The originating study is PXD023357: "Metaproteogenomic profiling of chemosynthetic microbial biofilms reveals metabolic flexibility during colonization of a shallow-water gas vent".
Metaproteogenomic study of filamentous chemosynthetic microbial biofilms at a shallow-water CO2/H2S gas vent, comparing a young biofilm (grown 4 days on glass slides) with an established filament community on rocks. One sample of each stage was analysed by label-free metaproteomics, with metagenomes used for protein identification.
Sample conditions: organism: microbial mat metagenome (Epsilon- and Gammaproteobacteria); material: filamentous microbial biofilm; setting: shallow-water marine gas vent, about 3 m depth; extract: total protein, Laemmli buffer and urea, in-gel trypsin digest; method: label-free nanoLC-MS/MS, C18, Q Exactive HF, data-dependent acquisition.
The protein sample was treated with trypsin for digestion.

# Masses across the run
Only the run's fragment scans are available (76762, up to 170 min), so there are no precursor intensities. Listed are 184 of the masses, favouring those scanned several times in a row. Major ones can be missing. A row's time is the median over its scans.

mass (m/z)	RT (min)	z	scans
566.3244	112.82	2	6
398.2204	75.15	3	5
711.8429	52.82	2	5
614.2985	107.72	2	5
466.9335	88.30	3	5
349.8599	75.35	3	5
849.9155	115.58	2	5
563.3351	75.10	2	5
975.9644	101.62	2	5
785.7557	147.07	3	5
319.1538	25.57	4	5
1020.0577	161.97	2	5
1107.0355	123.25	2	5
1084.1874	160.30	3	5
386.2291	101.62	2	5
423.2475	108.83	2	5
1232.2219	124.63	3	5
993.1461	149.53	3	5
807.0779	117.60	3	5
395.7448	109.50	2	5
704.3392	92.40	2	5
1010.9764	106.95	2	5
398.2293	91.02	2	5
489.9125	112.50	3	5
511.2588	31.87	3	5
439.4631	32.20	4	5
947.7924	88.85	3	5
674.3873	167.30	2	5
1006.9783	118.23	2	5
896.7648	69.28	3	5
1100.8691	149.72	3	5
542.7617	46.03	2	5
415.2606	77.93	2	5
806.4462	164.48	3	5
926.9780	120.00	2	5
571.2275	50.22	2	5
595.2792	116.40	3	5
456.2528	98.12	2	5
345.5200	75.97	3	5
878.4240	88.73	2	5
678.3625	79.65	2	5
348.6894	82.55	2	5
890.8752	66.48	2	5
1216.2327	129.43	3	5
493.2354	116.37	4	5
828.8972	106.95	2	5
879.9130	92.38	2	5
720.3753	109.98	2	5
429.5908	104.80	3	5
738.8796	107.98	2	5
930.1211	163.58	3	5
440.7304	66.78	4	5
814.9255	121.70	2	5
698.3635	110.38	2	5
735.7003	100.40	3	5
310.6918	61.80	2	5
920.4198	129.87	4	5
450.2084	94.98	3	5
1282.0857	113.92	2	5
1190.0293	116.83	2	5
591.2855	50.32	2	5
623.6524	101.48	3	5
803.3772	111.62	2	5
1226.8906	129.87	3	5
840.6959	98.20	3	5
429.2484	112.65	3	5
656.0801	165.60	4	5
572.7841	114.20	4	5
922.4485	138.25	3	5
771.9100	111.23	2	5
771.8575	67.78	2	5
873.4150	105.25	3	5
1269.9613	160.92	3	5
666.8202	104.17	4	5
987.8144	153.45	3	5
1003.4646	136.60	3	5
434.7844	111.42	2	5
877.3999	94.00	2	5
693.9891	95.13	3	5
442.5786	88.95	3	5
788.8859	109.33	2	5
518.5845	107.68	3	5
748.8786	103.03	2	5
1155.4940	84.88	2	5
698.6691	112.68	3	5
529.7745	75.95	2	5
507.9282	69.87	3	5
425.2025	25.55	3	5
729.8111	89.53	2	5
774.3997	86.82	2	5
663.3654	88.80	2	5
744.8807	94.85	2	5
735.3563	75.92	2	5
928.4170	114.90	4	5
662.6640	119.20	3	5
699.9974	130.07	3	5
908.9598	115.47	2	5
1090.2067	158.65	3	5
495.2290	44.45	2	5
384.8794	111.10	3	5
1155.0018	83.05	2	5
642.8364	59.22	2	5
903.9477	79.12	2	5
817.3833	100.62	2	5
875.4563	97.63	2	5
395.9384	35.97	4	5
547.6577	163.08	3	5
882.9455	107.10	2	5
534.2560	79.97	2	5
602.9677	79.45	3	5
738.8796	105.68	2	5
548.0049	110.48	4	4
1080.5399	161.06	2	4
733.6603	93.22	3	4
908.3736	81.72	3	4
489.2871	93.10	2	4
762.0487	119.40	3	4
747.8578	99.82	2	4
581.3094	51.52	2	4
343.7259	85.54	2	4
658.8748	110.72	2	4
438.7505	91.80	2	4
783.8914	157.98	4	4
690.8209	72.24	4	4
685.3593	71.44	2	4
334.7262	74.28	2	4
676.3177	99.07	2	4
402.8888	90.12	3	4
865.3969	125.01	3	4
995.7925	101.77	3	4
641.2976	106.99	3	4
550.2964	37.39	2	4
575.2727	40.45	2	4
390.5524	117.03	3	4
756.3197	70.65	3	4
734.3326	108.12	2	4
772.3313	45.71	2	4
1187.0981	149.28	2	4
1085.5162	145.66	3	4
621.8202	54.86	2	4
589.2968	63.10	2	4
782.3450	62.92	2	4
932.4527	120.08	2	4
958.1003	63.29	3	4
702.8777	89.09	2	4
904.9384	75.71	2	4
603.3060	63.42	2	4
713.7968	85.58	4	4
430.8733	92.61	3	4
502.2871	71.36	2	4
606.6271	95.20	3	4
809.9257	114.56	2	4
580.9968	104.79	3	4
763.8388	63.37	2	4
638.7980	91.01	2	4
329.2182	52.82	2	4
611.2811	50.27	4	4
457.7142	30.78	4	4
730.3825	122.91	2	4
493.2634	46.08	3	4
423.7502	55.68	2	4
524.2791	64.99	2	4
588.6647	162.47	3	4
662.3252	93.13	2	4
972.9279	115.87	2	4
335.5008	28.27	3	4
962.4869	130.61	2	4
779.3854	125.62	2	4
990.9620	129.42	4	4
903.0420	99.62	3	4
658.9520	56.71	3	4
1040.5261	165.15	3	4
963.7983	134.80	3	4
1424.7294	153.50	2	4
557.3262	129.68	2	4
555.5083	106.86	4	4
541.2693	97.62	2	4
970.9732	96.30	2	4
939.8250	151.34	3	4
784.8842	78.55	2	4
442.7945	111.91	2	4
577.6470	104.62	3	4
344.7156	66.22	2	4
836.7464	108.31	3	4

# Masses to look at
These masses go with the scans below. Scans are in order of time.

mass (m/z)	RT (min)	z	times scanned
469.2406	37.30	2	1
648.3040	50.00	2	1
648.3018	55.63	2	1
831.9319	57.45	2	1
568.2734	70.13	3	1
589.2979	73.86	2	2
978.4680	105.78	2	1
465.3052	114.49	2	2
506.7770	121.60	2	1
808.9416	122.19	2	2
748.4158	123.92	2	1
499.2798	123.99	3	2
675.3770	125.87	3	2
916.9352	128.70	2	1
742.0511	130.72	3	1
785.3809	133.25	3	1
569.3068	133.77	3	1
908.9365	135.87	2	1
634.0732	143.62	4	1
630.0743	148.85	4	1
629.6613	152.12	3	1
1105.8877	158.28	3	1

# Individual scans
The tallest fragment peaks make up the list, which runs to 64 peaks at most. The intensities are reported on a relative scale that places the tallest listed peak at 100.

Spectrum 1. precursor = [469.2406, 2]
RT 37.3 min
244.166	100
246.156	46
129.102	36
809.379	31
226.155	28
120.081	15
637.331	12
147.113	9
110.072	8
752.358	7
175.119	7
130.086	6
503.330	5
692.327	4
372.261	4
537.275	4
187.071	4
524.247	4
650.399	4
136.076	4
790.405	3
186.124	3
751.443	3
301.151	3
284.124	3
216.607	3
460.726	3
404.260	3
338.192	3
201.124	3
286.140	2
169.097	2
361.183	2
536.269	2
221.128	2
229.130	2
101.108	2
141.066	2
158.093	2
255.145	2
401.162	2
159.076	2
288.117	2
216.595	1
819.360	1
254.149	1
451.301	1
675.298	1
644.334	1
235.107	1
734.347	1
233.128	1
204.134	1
Putative IDs:
- KGDLYDAR 0.99
Peak labels: a1 = 101.108; immonium Y = 136.076; y1-NH3 = 158.093; b2-NH3 = 169.097; y1 = 175.119; b2 = 186.124; y2-NH3 = 229.130; y2 = 246.156; b3-NH3 = 284.124; GDL internal = 286.140; b3 = 301.151; y3 = 361.183; parent-NH3^2 = 460.726; y4 = 524.247; y5 = 637.331; b6-NH3 = 675.298; b6 = 692.327; y6-H2O = 734.347; y6 = 752.358; y7 = 809.379

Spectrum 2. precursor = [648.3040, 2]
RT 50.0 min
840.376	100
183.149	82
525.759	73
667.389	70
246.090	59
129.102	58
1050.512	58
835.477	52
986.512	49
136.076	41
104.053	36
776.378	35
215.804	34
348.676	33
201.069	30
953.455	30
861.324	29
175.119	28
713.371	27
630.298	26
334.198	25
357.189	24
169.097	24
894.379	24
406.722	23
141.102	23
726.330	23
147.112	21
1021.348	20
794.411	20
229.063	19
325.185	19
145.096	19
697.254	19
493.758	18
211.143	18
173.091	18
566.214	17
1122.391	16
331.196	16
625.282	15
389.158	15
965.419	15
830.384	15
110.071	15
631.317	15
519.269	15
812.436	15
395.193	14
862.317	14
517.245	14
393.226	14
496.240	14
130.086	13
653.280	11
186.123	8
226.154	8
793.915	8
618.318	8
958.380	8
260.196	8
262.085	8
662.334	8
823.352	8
Putative IDs:
- MNPINTEM[Oxidation]TTK 0.50
- MNPLNTEM[Oxidation]TTK 0.50
Peak labels for the first candidate: immonium M = 104.053; y1-H2O = 129.102; y1-NH3 = 130.086; y1 = 147.112; b2-NH3 = 229.063; b2 = 246.090; NPI internal = 325.185; y3-H2O = 331.196; y9-CH4SO^2 = 493.758; y4 = 496.240; y9-NH3^2 = 517.245; y9^2 = 525.759; y5 = 625.282; y6-CH4SO = 662.334; y6 = 726.330; y7-CH4SO = 776.378; y7-NH3 = 823.352; y7 = 840.376; y8 = 953.455; y9-CH4SO = 986.512; y9 = 1050.512

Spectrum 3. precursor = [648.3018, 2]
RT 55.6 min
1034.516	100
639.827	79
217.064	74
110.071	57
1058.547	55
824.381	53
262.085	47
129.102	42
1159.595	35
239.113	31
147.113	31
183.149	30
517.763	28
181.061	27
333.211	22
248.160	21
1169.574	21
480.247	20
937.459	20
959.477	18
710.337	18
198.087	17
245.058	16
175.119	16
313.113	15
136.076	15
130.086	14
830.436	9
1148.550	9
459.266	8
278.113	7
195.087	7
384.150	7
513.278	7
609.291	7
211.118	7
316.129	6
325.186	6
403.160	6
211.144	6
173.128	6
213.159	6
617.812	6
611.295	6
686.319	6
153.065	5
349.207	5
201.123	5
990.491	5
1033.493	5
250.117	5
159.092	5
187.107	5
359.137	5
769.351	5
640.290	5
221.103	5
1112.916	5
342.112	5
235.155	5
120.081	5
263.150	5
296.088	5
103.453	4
Putative IDs:
- M[Oxidation]NPINTEMTTK 0.50
- M[Oxidation]NPLNTEMTTK 0.50
Peak labels for the first candidate: y1-H2O = 129.102; y1-NH3 = 130.086; y1 = 147.113; b2-CH4SO = 198.087; b2-NH3 = 245.058; y2 = 248.160; b2 = 262.085; NPI internal = 325.186; b3-NH3 = 342.112; y3 = 349.207; b3 = 359.137; y4 = 480.247; y9^2 = 517.763; y5 = 609.291; PINTEM internal = 686.319; y6 = 710.337; y7 = 824.381; y8 = 937.459; y9 = 1034.516; y10 = 1148.550

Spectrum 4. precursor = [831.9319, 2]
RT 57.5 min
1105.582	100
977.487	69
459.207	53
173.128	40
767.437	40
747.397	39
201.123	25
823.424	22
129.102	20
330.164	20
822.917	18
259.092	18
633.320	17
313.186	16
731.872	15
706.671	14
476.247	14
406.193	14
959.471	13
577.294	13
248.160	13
Putative IDs: unassigned

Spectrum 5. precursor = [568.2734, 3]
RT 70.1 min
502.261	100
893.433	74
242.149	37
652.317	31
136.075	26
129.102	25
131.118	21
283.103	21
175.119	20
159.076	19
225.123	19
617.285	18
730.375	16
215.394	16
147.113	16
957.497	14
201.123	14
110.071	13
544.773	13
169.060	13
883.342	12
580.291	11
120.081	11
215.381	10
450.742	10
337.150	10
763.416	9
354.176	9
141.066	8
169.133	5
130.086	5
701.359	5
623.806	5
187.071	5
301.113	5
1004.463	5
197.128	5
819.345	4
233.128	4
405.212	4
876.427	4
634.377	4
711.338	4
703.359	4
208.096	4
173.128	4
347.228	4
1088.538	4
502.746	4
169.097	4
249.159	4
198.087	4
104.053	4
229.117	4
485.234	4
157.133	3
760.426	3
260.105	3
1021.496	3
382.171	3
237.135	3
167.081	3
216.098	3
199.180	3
Putative IDs:
- EGNVGSAMGHESSLSLK 0.99
Peak labels: immonium M = 104.053; immonium H = 110.071; y1-H2O = 129.102; y1-NH3 = 130.086; y1 = 147.113; a2 = 159.076; b2-H2O = 169.060; b2 = 187.071; GSA-H2O internal = 198.087; GSA internal = 216.098; AMG internal = 260.105; b3-H2O = 283.103; b3 = 301.113; y3 = 347.228; b4-H2O = 382.171; y8^2 = 450.742; y10^2 = 544.773; y11^2 = 580.291; y12^2 = 623.806; y6 = 634.377; y13^2 = 652.317; y7 = 763.416; y9 = 957.497; y10 = 1088.538

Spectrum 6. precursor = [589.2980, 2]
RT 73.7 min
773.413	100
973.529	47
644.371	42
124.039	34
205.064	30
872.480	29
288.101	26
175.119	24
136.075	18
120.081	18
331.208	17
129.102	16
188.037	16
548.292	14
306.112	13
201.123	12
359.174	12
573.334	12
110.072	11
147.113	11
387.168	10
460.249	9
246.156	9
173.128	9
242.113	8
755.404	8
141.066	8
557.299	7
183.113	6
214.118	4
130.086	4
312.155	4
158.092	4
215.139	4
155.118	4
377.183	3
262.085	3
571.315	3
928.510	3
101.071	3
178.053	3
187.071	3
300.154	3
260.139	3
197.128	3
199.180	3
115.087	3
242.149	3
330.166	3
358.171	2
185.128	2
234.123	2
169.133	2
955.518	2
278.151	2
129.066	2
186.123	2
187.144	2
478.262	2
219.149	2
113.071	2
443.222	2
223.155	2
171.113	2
Putative IDs:
- GM[Oxidation]TVEALEGVR 0.99
Peak labels: b2-CH4SO = 141.066; y1-NH3 = 158.092; TV-CO internal = 173.128; y1 = 175.119; TV-H2O internal = 183.113; AL internal = 185.128; EG internal = 187.071; TV internal = 201.123; b2 = 205.064; b3-CH4SO = 242.113; b3-H2O = 288.101; VEA internal = 300.154; b3 = 306.112; TVE-H2O internal = 312.155; TVE internal = 330.166; y3 = 331.208; b4-H2O = 387.168; y4-NH3 = 443.222; y4 = 460.249; y9-H2O^2 = 478.262; parent-CH4SO^2 = 557.299; y5 = 573.334; y6 = 644.371; y7-H2O = 755.404; y7 = 773.413; y8 = 872.480; y9-H2O = 955.518; y9 = 973.529

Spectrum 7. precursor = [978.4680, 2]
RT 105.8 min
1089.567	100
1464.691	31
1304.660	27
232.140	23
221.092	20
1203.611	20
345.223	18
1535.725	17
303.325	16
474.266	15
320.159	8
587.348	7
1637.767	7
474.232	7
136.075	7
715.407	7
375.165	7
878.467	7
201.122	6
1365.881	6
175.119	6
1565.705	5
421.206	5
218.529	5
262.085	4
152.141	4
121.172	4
Putative IDs:
- GYVVAC[Carbamidomethyl]SNPEYQLEIGR selected as M+1 0.95
Peak labels: immonium Y = 136.075; y1 = 175.119; b2 = 221.092; y2 = 232.140; b3 = 320.159; y3 = 345.223; y4 = 474.266; y5 = 587.348; y6 = 715.407; y7 = 878.467

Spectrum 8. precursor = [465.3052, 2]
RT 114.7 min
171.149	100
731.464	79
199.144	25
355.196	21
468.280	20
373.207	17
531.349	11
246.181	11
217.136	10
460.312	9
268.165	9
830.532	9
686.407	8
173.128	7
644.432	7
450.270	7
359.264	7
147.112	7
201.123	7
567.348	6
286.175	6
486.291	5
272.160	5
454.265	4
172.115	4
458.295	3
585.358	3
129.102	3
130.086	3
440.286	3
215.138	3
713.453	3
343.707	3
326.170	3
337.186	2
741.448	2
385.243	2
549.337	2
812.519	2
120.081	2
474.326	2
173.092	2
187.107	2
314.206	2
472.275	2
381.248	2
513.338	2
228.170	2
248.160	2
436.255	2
Putative IDs:
- VVSLATIVK 0.99
Peak labels: y1-H2O = 129.102; y1-NH3 = 130.086; y1 = 147.112; a2 = 171.149; AT internal = 173.092; SL-CO internal = 173.128; VS internal = 187.107; b2 = 199.144; SL internal = 201.123; TI internal = 215.138; y2-H2O = 228.170; y2 = 246.181; b3-H2O = 268.165; SLA internal = 272.160; b3 = 286.175; y6-NH3^2 = 314.206; y3 = 359.264; SLAT internal = 373.207; b4-H2O = 381.248; ATIV internal = 385.243; y4 = 460.312; y5-H2O = 513.338; y5 = 531.349; y6 = 644.432; y7-H2O = 713.453; y7 = 731.464; y8-H2O = 812.519; y8 = 830.532

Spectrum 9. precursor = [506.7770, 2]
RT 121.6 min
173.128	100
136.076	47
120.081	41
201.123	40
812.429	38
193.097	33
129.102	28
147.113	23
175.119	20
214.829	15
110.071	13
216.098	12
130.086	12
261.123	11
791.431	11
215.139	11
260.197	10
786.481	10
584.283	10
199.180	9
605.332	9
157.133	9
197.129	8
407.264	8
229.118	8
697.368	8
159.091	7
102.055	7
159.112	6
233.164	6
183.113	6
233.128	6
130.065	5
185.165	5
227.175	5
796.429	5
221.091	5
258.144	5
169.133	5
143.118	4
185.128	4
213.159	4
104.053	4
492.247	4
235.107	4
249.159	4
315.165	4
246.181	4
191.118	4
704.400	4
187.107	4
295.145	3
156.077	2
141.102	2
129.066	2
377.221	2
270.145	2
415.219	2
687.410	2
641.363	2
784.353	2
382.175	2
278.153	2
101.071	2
Putative IDs:
- SLGNSFFIK 0.90
- SLGNSFFLK 0.10
Peak labels for the first candidate: immonium F = 120.081; y1-H2O = 129.102; y1-NH3 = 130.086; y1 = 147.113; a2 = 173.128; b2-H2O = 183.113; b2 = 201.123; SF internal = 235.107; b3 = 258.144; y2 = 260.197; FF internal = 295.145; SFF internal = 382.175; y3 = 407.264; y5 = 641.363; y7 = 812.429

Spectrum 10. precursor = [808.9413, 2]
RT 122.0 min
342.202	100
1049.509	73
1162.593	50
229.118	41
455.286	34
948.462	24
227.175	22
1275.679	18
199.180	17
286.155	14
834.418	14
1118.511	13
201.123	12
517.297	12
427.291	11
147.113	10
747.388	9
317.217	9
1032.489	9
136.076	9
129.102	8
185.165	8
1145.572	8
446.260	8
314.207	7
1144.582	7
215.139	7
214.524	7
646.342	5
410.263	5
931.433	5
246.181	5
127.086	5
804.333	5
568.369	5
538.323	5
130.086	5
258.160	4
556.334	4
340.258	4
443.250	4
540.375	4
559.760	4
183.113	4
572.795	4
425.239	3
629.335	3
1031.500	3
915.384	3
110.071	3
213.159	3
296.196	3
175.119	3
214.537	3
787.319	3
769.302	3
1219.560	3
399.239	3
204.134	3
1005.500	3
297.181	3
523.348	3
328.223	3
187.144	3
Putative IDs:
- IDILLTNSTEAEAVK 0.99
Peak labels: y1-H2O = 129.102; y1-NH3 = 130.086; y1 = 147.113; LT-CO internal = 187.144; IL-CO internal = 199.180; a2 = 201.123; LT internal = 215.139; IL internal = 227.175; b2 = 229.118; y2 = 246.181; a3 = 314.207; y3 = 317.217; LLT internal = 328.223; ILL internal = 340.258; b3 = 342.202; a4 = 427.291; y4 = 446.260; b4 = 455.286; y5 = 517.297; a5 = 540.375; b5 = 568.369; y11-H2O^2 = 572.795; y12-H2O^2 = 629.335; y6 = 646.342; y7 = 747.388; y8 = 834.418; y9-NH3 = 931.433; y9 = 948.462; y10-H2O = 1031.500; y10-NH3 = 1032.489; y10 = 1049.509; y11-H2O = 1144.582; y11-NH3 = 1145.572; y11 = 1162.593; y12 = 1275.679

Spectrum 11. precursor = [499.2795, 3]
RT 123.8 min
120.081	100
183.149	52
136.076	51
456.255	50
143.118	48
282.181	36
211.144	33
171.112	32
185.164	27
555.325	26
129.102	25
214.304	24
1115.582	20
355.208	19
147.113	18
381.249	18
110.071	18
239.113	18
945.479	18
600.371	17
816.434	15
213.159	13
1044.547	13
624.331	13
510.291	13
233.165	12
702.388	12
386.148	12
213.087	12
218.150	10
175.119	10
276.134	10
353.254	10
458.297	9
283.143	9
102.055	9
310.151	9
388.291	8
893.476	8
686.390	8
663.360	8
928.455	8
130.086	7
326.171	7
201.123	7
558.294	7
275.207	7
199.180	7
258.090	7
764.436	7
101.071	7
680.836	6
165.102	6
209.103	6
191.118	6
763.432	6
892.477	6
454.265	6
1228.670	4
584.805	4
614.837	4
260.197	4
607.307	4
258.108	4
Putative IDs:
- VAPLAVENFVTHAK 0.99
Peak labels: immonium E = 102.055; immonium H = 110.071; immonium F = 120.081; y1-H2O = 129.102; y1-NH3 = 130.086; a2 = 143.118; y1 = 147.113; b2 = 171.112; PL-CO internal = 183.149; y2-NH3 = 201.123; HA internal = 209.103; PL internal = 211.144; y2 = 218.150; TH internal = 239.113; APL internal = 282.181; THA internal = 310.151; a4 = 353.254; y3 = 355.208; b4 = 381.249; y4 = 456.255; PLAVE internal = 510.291; y5 = 555.325; y10^2 = 558.294; y11^2 = 614.837; PLAVEN internal = 624.331; y12^2 = 663.360; y6 = 702.388; y7 = 816.434; y8-NH3 = 928.455; y8 = 945.479; y9 = 1044.547; y10 = 1115.582; y11 = 1228.670

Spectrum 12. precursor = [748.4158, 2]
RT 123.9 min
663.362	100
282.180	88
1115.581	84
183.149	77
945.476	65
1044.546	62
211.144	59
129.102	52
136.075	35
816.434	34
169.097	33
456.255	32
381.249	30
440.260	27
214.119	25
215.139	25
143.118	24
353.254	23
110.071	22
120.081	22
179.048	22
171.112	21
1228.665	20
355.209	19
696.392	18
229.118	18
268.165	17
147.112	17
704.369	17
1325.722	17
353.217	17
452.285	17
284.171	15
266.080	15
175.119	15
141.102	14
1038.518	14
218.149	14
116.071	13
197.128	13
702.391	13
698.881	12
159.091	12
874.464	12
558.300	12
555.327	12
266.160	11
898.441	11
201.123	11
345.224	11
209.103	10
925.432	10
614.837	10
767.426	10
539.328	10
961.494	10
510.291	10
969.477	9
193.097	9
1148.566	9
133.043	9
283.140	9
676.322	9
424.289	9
Same neutral mass as scan 11, in a different charge state and at about the same time. Recurring here: that scan's y7, y8, y9, y10, y10^2, y11, y11^2 and y12^2.
Putative IDs:
- VAPLAVENFVTHAK 0.99
Peak labels: immonium H = 110.071; immonium F = 120.081; y1-H2O = 129.102; AP-CO internal = 141.102; a2 = 143.118; y1 = 147.112; AP internal = 169.097; b2 = 171.112; PL-CO internal = 183.149; y2-NH3 = 201.123; HA internal = 209.103; PL internal = 211.144; y2 = 218.149; VE internal = 229.118; b3 = 268.165; APL internal = 282.180; APLA internal = 353.217; a4 = 353.254; y3 = 355.209; b4 = 381.249; a5 = 424.289; b5 = 452.285; y4 = 456.255; PLAVE internal = 510.291; y5 = 555.327; y10^2 = 558.300; y11^2 = 614.837; y12^2 = 663.362; y13^2 = 698.881; y6 = 702.391; y7 = 816.434; y8 = 945.476; y9 = 1044.546; y10 = 1115.581; y11 = 1228.665; y12 = 1325.722

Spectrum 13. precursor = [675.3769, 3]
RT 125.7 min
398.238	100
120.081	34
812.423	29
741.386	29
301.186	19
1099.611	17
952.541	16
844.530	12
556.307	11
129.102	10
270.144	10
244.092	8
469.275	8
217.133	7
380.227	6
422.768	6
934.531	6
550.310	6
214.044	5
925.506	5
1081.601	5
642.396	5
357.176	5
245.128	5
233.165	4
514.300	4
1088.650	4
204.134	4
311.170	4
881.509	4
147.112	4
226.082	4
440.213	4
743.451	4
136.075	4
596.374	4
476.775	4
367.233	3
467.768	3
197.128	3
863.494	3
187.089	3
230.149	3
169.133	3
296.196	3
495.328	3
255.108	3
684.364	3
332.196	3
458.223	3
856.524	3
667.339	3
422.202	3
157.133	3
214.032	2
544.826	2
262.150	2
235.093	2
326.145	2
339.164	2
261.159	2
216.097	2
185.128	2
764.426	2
Putative IDs:
- ENITKPVVAFIAGQSAPPGK 0.99
Peak labels: immonium F = 120.081; y1-H2O = 129.102; y1 = 147.112; IA-CO internal = 157.133; PV-CO internal = 169.133; IA internal = 185.128; PV internal = 197.128; y2 = 204.134; a2 = 216.097; b2-H2O = 226.082; TK internal = 230.149; FI-CO internal = 233.165; b2 = 244.092; FI internal = 261.159; y6-NH3^2 = 270.144; PVV internal = 296.196; y3 = 301.186; AFI internal = 332.196; b3-H2O = 339.164; b3 = 357.176; PVVA internal = 367.233; y4-H2O = 380.227; y4 = 398.238; b4-H2O = 440.213; b4 = 458.223; b9-H2O^2 = 467.768; y5 = 469.275; b9^2 = 476.775; PVVAF internal = 514.300; b10^2 = 550.310; y6 = 556.307; y7-NH3 = 667.339; y7 = 684.364; y8 = 741.386; b7-H2O = 764.426; y9 = 812.423; b8-H2O = 863.494; b8 = 881.509; y10 = 925.506; b9-H2O = 934.531; b9 = 952.541; b10-H2O = 1081.601; b10 = 1099.611

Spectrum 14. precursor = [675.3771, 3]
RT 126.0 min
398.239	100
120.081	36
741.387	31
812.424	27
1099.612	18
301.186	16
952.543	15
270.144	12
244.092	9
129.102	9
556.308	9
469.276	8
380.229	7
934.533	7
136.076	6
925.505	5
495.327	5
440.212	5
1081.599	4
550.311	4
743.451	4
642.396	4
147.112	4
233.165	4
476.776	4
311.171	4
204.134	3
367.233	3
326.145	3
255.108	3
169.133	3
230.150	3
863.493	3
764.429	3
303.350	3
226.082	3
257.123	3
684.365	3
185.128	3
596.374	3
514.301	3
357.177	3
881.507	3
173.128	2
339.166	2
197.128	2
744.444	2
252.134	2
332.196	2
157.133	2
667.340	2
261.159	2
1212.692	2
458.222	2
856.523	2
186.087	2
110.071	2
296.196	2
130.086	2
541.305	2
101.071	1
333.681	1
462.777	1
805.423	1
The same precursor as scan 13 and at about the same time. Recurring here: that scan's y3, y4, y5, y6, y7, y8, y9 and y10.
Putative IDs:
- ENITKPVVAFIAGQSAPPGK 0.99
Peak labels: immonium Q = 101.071; immonium F = 120.081; y1-H2O = 129.102; y1-NH3 = 130.086; y1 = 147.112; IA-CO internal = 157.133; PV-CO internal = 169.133; IA internal = 185.128; GQ internal = 186.087; PV internal = 197.128; y2 = 204.134; b2-H2O = 226.082; TK internal = 230.150; FI-CO internal = 233.165; b2 = 244.092; PPG internal = 252.134; AGQ internal = 257.123; FI internal = 261.159; y6-NH3^2 = 270.144; PVV internal = 296.196; y3 = 301.186; AFI internal = 332.196; b3-H2O = 339.166; b3 = 357.177; PVVA internal = 367.233; y4-H2O = 380.229; y4 = 398.239; b4-H2O = 440.212; b4 = 458.222; y5 = 469.276; b9^2 = 476.776; PVVAF internal = 514.301; b10-H2O^2 = 541.305; b10^2 = 550.311; y6 = 556.308; y7-NH3 = 667.340; y7 = 684.365; y8 = 741.387; b7-H2O = 764.429; b16-NH3^2 = 805.423; y9 = 812.424; b8-H2O = 863.493; b8 = 881.507; y10 = 925.505; b9-H2O = 934.533; b9 = 952.543; b10-H2O = 1081.599; b10 = 1099.612; b11 = 1212.692

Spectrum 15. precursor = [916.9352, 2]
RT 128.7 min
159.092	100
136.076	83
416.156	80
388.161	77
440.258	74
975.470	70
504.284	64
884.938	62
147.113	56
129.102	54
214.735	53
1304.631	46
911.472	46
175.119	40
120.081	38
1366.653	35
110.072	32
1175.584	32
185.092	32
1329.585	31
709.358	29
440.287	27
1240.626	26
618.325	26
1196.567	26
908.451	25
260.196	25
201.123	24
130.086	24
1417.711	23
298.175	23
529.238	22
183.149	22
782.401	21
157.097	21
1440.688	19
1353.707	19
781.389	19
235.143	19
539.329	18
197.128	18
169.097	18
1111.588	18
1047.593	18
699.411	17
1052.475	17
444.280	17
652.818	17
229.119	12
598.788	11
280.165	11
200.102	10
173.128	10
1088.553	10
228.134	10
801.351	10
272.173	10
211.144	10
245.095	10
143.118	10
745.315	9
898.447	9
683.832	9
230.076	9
Putative IDs:
- DGGWIESIGHYNPM[Oxidation]IK 0.99
Peak labels: immonium H = 110.072; y1-H2O = 129.102; y1-NH3 = 130.086; immonium Y = 136.076; y1 = 147.113; immonium W = 159.092; SI-CO internal = 173.128; SI internal = 201.123; b3 = 230.076; PM[Oxidation] internal = 245.095; y2 = 260.196; a4 = 388.161; b4 = 416.156; y4-CH4SO = 440.287; y4 = 504.284; b5 = 529.238; y5 = 618.325; y11^2 = 652.818; y12^2 = 709.358; b7 = 745.315; y6 = 781.389; parent-CH4SO^2 = 884.938; y8-CH4SO = 911.472; y8 = 975.470; b10 = 1052.475; y9 = 1088.553; y10-CH4SO = 1111.588; y10 = 1175.584; y11-CH4SO = 1240.626; y11 = 1304.631; b12 = 1329.585; y12-CH4SO = 1353.707; y12 = 1417.711

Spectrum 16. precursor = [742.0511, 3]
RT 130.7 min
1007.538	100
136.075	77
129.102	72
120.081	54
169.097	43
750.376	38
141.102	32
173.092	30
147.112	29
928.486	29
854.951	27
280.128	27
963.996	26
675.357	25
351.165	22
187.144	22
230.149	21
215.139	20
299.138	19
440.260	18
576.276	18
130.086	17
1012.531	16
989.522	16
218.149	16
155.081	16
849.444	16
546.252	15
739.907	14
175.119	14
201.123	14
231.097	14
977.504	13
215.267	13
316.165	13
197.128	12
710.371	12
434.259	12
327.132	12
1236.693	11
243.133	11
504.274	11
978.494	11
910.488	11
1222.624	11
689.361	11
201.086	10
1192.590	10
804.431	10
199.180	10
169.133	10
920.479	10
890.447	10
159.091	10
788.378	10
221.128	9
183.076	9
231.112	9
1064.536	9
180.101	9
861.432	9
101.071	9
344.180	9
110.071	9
Putative IDs: unidentified

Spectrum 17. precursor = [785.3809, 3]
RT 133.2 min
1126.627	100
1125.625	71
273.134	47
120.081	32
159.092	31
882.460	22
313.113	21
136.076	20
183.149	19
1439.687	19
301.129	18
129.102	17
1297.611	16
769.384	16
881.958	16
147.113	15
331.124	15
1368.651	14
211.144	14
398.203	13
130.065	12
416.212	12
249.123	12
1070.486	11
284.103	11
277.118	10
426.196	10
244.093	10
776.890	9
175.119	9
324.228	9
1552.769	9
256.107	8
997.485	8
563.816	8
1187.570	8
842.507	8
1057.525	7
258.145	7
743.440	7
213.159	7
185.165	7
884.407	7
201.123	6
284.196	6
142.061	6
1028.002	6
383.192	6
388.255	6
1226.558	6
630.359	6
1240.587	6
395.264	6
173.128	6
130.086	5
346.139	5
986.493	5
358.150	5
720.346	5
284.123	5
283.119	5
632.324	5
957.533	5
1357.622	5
Putative IDs: no reliable match

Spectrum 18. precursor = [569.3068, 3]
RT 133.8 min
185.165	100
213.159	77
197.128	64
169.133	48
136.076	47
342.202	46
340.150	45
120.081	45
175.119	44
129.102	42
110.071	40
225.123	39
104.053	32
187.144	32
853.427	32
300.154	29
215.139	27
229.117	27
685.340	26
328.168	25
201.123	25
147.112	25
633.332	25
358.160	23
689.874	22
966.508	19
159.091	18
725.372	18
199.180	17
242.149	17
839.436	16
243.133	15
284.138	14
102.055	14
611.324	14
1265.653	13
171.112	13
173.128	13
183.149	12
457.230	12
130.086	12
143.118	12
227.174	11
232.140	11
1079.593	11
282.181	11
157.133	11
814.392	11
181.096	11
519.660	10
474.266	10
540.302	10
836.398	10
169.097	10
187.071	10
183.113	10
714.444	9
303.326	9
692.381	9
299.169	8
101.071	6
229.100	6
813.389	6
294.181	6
Putative IDs:
- MPVIGELIQNHELGR 0.99
Peak labels: immonium Q = 101.071; immonium E = 102.055; immonium M = 104.053; immonium H = 110.071; y1 = 175.119; b2 = 229.100; y2 = 232.140; IGE internal = 300.154; b3 = 328.168; y4 = 474.266; y9^2 = 540.302; y5 = 611.324; y11^2 = 633.332; y12^2 = 689.874; y6 = 725.372; y7-NH3 = 836.398; y7 = 853.427; y8 = 966.508; y9 = 1079.593; y11 = 1265.653

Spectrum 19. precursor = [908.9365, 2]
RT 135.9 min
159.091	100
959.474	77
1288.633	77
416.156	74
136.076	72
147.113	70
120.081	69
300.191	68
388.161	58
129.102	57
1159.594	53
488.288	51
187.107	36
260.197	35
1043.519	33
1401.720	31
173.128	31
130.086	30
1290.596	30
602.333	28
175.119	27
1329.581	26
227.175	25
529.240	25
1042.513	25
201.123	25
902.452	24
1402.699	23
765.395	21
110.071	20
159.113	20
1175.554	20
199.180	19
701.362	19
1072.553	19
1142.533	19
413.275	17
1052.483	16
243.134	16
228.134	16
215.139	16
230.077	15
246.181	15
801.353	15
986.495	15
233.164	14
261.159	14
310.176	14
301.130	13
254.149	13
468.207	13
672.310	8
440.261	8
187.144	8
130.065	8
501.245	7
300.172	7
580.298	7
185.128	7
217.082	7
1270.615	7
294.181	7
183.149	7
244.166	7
Against scan 15, this peptide measures about 16.00 Da lighter. Shared peaks include that scan's b3, b4, b5, b10, b12, y1 and y2. Moved by the same mass: scan 15's y4 to 488.288, y5 to 602.333, y6 to 765.395, y8 to 959.474, y9 to 1072.553.
Putative IDs:
- DGGWIESIGHYNPMIK 0.99
Peak labels: immonium H = 110.071; y1-H2O = 129.102; y1-NH3 = 130.086; immonium Y = 136.076; y1 = 147.113; immonium W = 159.091; SI-CO internal = 173.128; SI internal = 201.123; IE-CO internal = 215.139; ES internal = 217.082; b3 = 230.077; IE internal = 243.134; y2 = 260.197; WI internal = 300.172; HY internal = 301.130; a4 = 388.161; b4 = 416.156; y4 = 488.288; a5 = 501.245; b5 = 529.240; y10^2 = 580.298; y5 = 602.333; y12^2 = 701.362; y6 = 765.395; y7 = 902.452; y8 = 959.474; b10 = 1052.483; y9 = 1072.553; y10 = 1159.594; y11-H2O = 1270.615; y11 = 1288.633; b12 = 1329.581; y12 = 1401.720

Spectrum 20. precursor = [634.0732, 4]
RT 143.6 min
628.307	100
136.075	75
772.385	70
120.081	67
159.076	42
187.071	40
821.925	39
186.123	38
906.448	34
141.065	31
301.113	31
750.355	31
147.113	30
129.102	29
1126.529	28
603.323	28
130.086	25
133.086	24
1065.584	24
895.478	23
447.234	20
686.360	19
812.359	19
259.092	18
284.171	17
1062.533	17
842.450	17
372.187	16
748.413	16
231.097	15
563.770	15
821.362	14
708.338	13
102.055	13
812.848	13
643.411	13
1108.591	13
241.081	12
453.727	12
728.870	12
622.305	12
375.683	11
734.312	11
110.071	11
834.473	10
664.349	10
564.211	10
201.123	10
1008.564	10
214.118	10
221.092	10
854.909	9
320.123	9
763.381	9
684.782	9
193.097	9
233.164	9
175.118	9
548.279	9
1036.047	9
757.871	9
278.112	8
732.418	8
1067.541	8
Putative IDs: unknown

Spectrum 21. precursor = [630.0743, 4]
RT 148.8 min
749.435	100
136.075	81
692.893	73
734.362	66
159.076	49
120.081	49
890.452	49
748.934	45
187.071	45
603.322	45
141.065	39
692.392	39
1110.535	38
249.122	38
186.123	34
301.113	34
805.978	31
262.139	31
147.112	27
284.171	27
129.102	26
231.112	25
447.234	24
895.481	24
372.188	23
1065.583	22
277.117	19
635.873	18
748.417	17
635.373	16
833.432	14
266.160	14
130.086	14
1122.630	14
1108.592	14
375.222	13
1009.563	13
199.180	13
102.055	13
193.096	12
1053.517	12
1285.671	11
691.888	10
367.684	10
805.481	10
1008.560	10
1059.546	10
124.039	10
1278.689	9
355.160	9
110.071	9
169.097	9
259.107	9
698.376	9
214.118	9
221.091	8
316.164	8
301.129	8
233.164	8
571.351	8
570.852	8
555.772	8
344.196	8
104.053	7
Putative IDs: no peptide assigned

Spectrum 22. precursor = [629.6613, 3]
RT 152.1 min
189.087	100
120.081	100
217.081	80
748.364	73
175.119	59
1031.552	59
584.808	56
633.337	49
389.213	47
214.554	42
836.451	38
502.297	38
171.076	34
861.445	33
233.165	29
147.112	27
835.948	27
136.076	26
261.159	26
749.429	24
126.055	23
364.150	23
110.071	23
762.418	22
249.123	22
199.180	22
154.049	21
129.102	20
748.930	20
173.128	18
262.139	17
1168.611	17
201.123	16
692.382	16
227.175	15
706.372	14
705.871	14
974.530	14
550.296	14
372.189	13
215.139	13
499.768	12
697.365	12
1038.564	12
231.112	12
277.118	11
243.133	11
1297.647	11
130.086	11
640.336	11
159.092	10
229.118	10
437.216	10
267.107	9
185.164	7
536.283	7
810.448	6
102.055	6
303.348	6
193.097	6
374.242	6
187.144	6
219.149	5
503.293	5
Putative IDs:
- SEFLLEHGLIDMIVDR 0.99
Peak labels: immonium E = 102.055; immonium H = 110.071; immonium F = 120.081; y1 = 175.119; a2 = 189.087; LL-CO internal = 199.180; ID-CO internal = 201.123; LE-CO internal = 215.139; b2 = 217.081; LL internal = 227.175; ID internal = 229.118; FL-CO internal = 233.165; LE internal = 243.133; EF-CO internal = 249.123; FL internal = 261.159; EH internal = 267.107; EF internal = 277.118; b3 = 364.150; y3-NH3 = 372.189; FLL internal = 374.242; y3 = 389.213; LEHG internal = 437.216; y4 = 502.297; y10^2 = 584.808; y5 = 633.337; y12-NH3^2 = 697.365; y12^2 = 705.871; y12^2 M+1 = 706.372; y6 = 748.364; y13^2 = 762.418; y14^2 = 835.948; y14^2 M+1 = 836.451; y7 = 861.445; y8 = 974.530; y9 = 1031.552; y10 = 1168.611; y11 = 1297.647

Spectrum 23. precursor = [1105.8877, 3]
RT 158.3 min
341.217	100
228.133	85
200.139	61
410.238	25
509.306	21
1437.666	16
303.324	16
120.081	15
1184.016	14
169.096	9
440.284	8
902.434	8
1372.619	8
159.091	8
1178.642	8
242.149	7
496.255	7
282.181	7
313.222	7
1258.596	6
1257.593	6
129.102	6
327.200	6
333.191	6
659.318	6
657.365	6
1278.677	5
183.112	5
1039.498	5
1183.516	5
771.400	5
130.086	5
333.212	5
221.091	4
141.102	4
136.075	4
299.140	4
Putative IDs:
- NILVPALQVFDTC[Carbamidomethyl]SAAQIDAFHSGVYYWK selected as M+2 0.90
Peak labels: immonium F = 120.081; y1-H2O = 129.102; y1-NH3 = 130.086; immonium Y = 136.075; PA-CO internal = 141.102; immonium W = 159.091; PA internal = 169.096; a2 = 200.139; b2 = 228.133; LQ internal = 242.149; PAL internal = 282.181; a3 = 313.222; y2 = 333.191; b3 = 341.217; PALQ internal = 410.238; b4 = 440.284; y3 = 496.255; PALQV internal = 509.306; y4 = 659.318; y7 = 902.434; y8 = 1039.498; y20^2 = 1183.516; y20^2 M+1 = 1184.016; y10 = 1257.593; y10 M+1 = 1258.596; y11 = 1372.619; y25^2 = 1437.666

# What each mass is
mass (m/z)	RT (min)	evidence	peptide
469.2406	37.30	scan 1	KGDLYDAR
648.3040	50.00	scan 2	MNPINTEM[Oxidation]TTK (I or L uncertain)
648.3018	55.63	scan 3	M[Oxidation]NPINTEMTTK (I or L uncertain)
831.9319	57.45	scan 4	unlabelled
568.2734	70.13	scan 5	EGNVGSAMGHESSLSLK
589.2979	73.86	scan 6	GM[Oxidation]TVEALEGVR
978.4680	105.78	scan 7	GYVVAC[Carbamidomethyl]SNPEYQLEIGR selected as M+1
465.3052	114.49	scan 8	VVSLATIVK
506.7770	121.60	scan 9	SLGNSFFIK
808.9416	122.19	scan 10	IDILLTNSTEAEAVK
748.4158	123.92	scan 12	VAPLAVENFVTHAK
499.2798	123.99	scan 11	VAPLAVENFVTHAK
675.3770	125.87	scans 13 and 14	ENITKPVVAFIAGQSAPPGK
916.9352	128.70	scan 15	DGGWIESIGHYNPM[Oxidation]IK
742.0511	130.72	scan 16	unlabelled
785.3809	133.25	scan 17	unlabelled
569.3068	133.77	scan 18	MPVIGELIQNHELGR
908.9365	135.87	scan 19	DGGWIESIGHYNPMIK
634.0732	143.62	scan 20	unlabelled
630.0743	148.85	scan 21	unlabelled
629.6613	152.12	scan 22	SEFLLEHGLIDMIVDR
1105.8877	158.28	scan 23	NILVPALQVFDTC[Carbamidomethyl]SAAQIDAFHSGVYYWK selected as M+2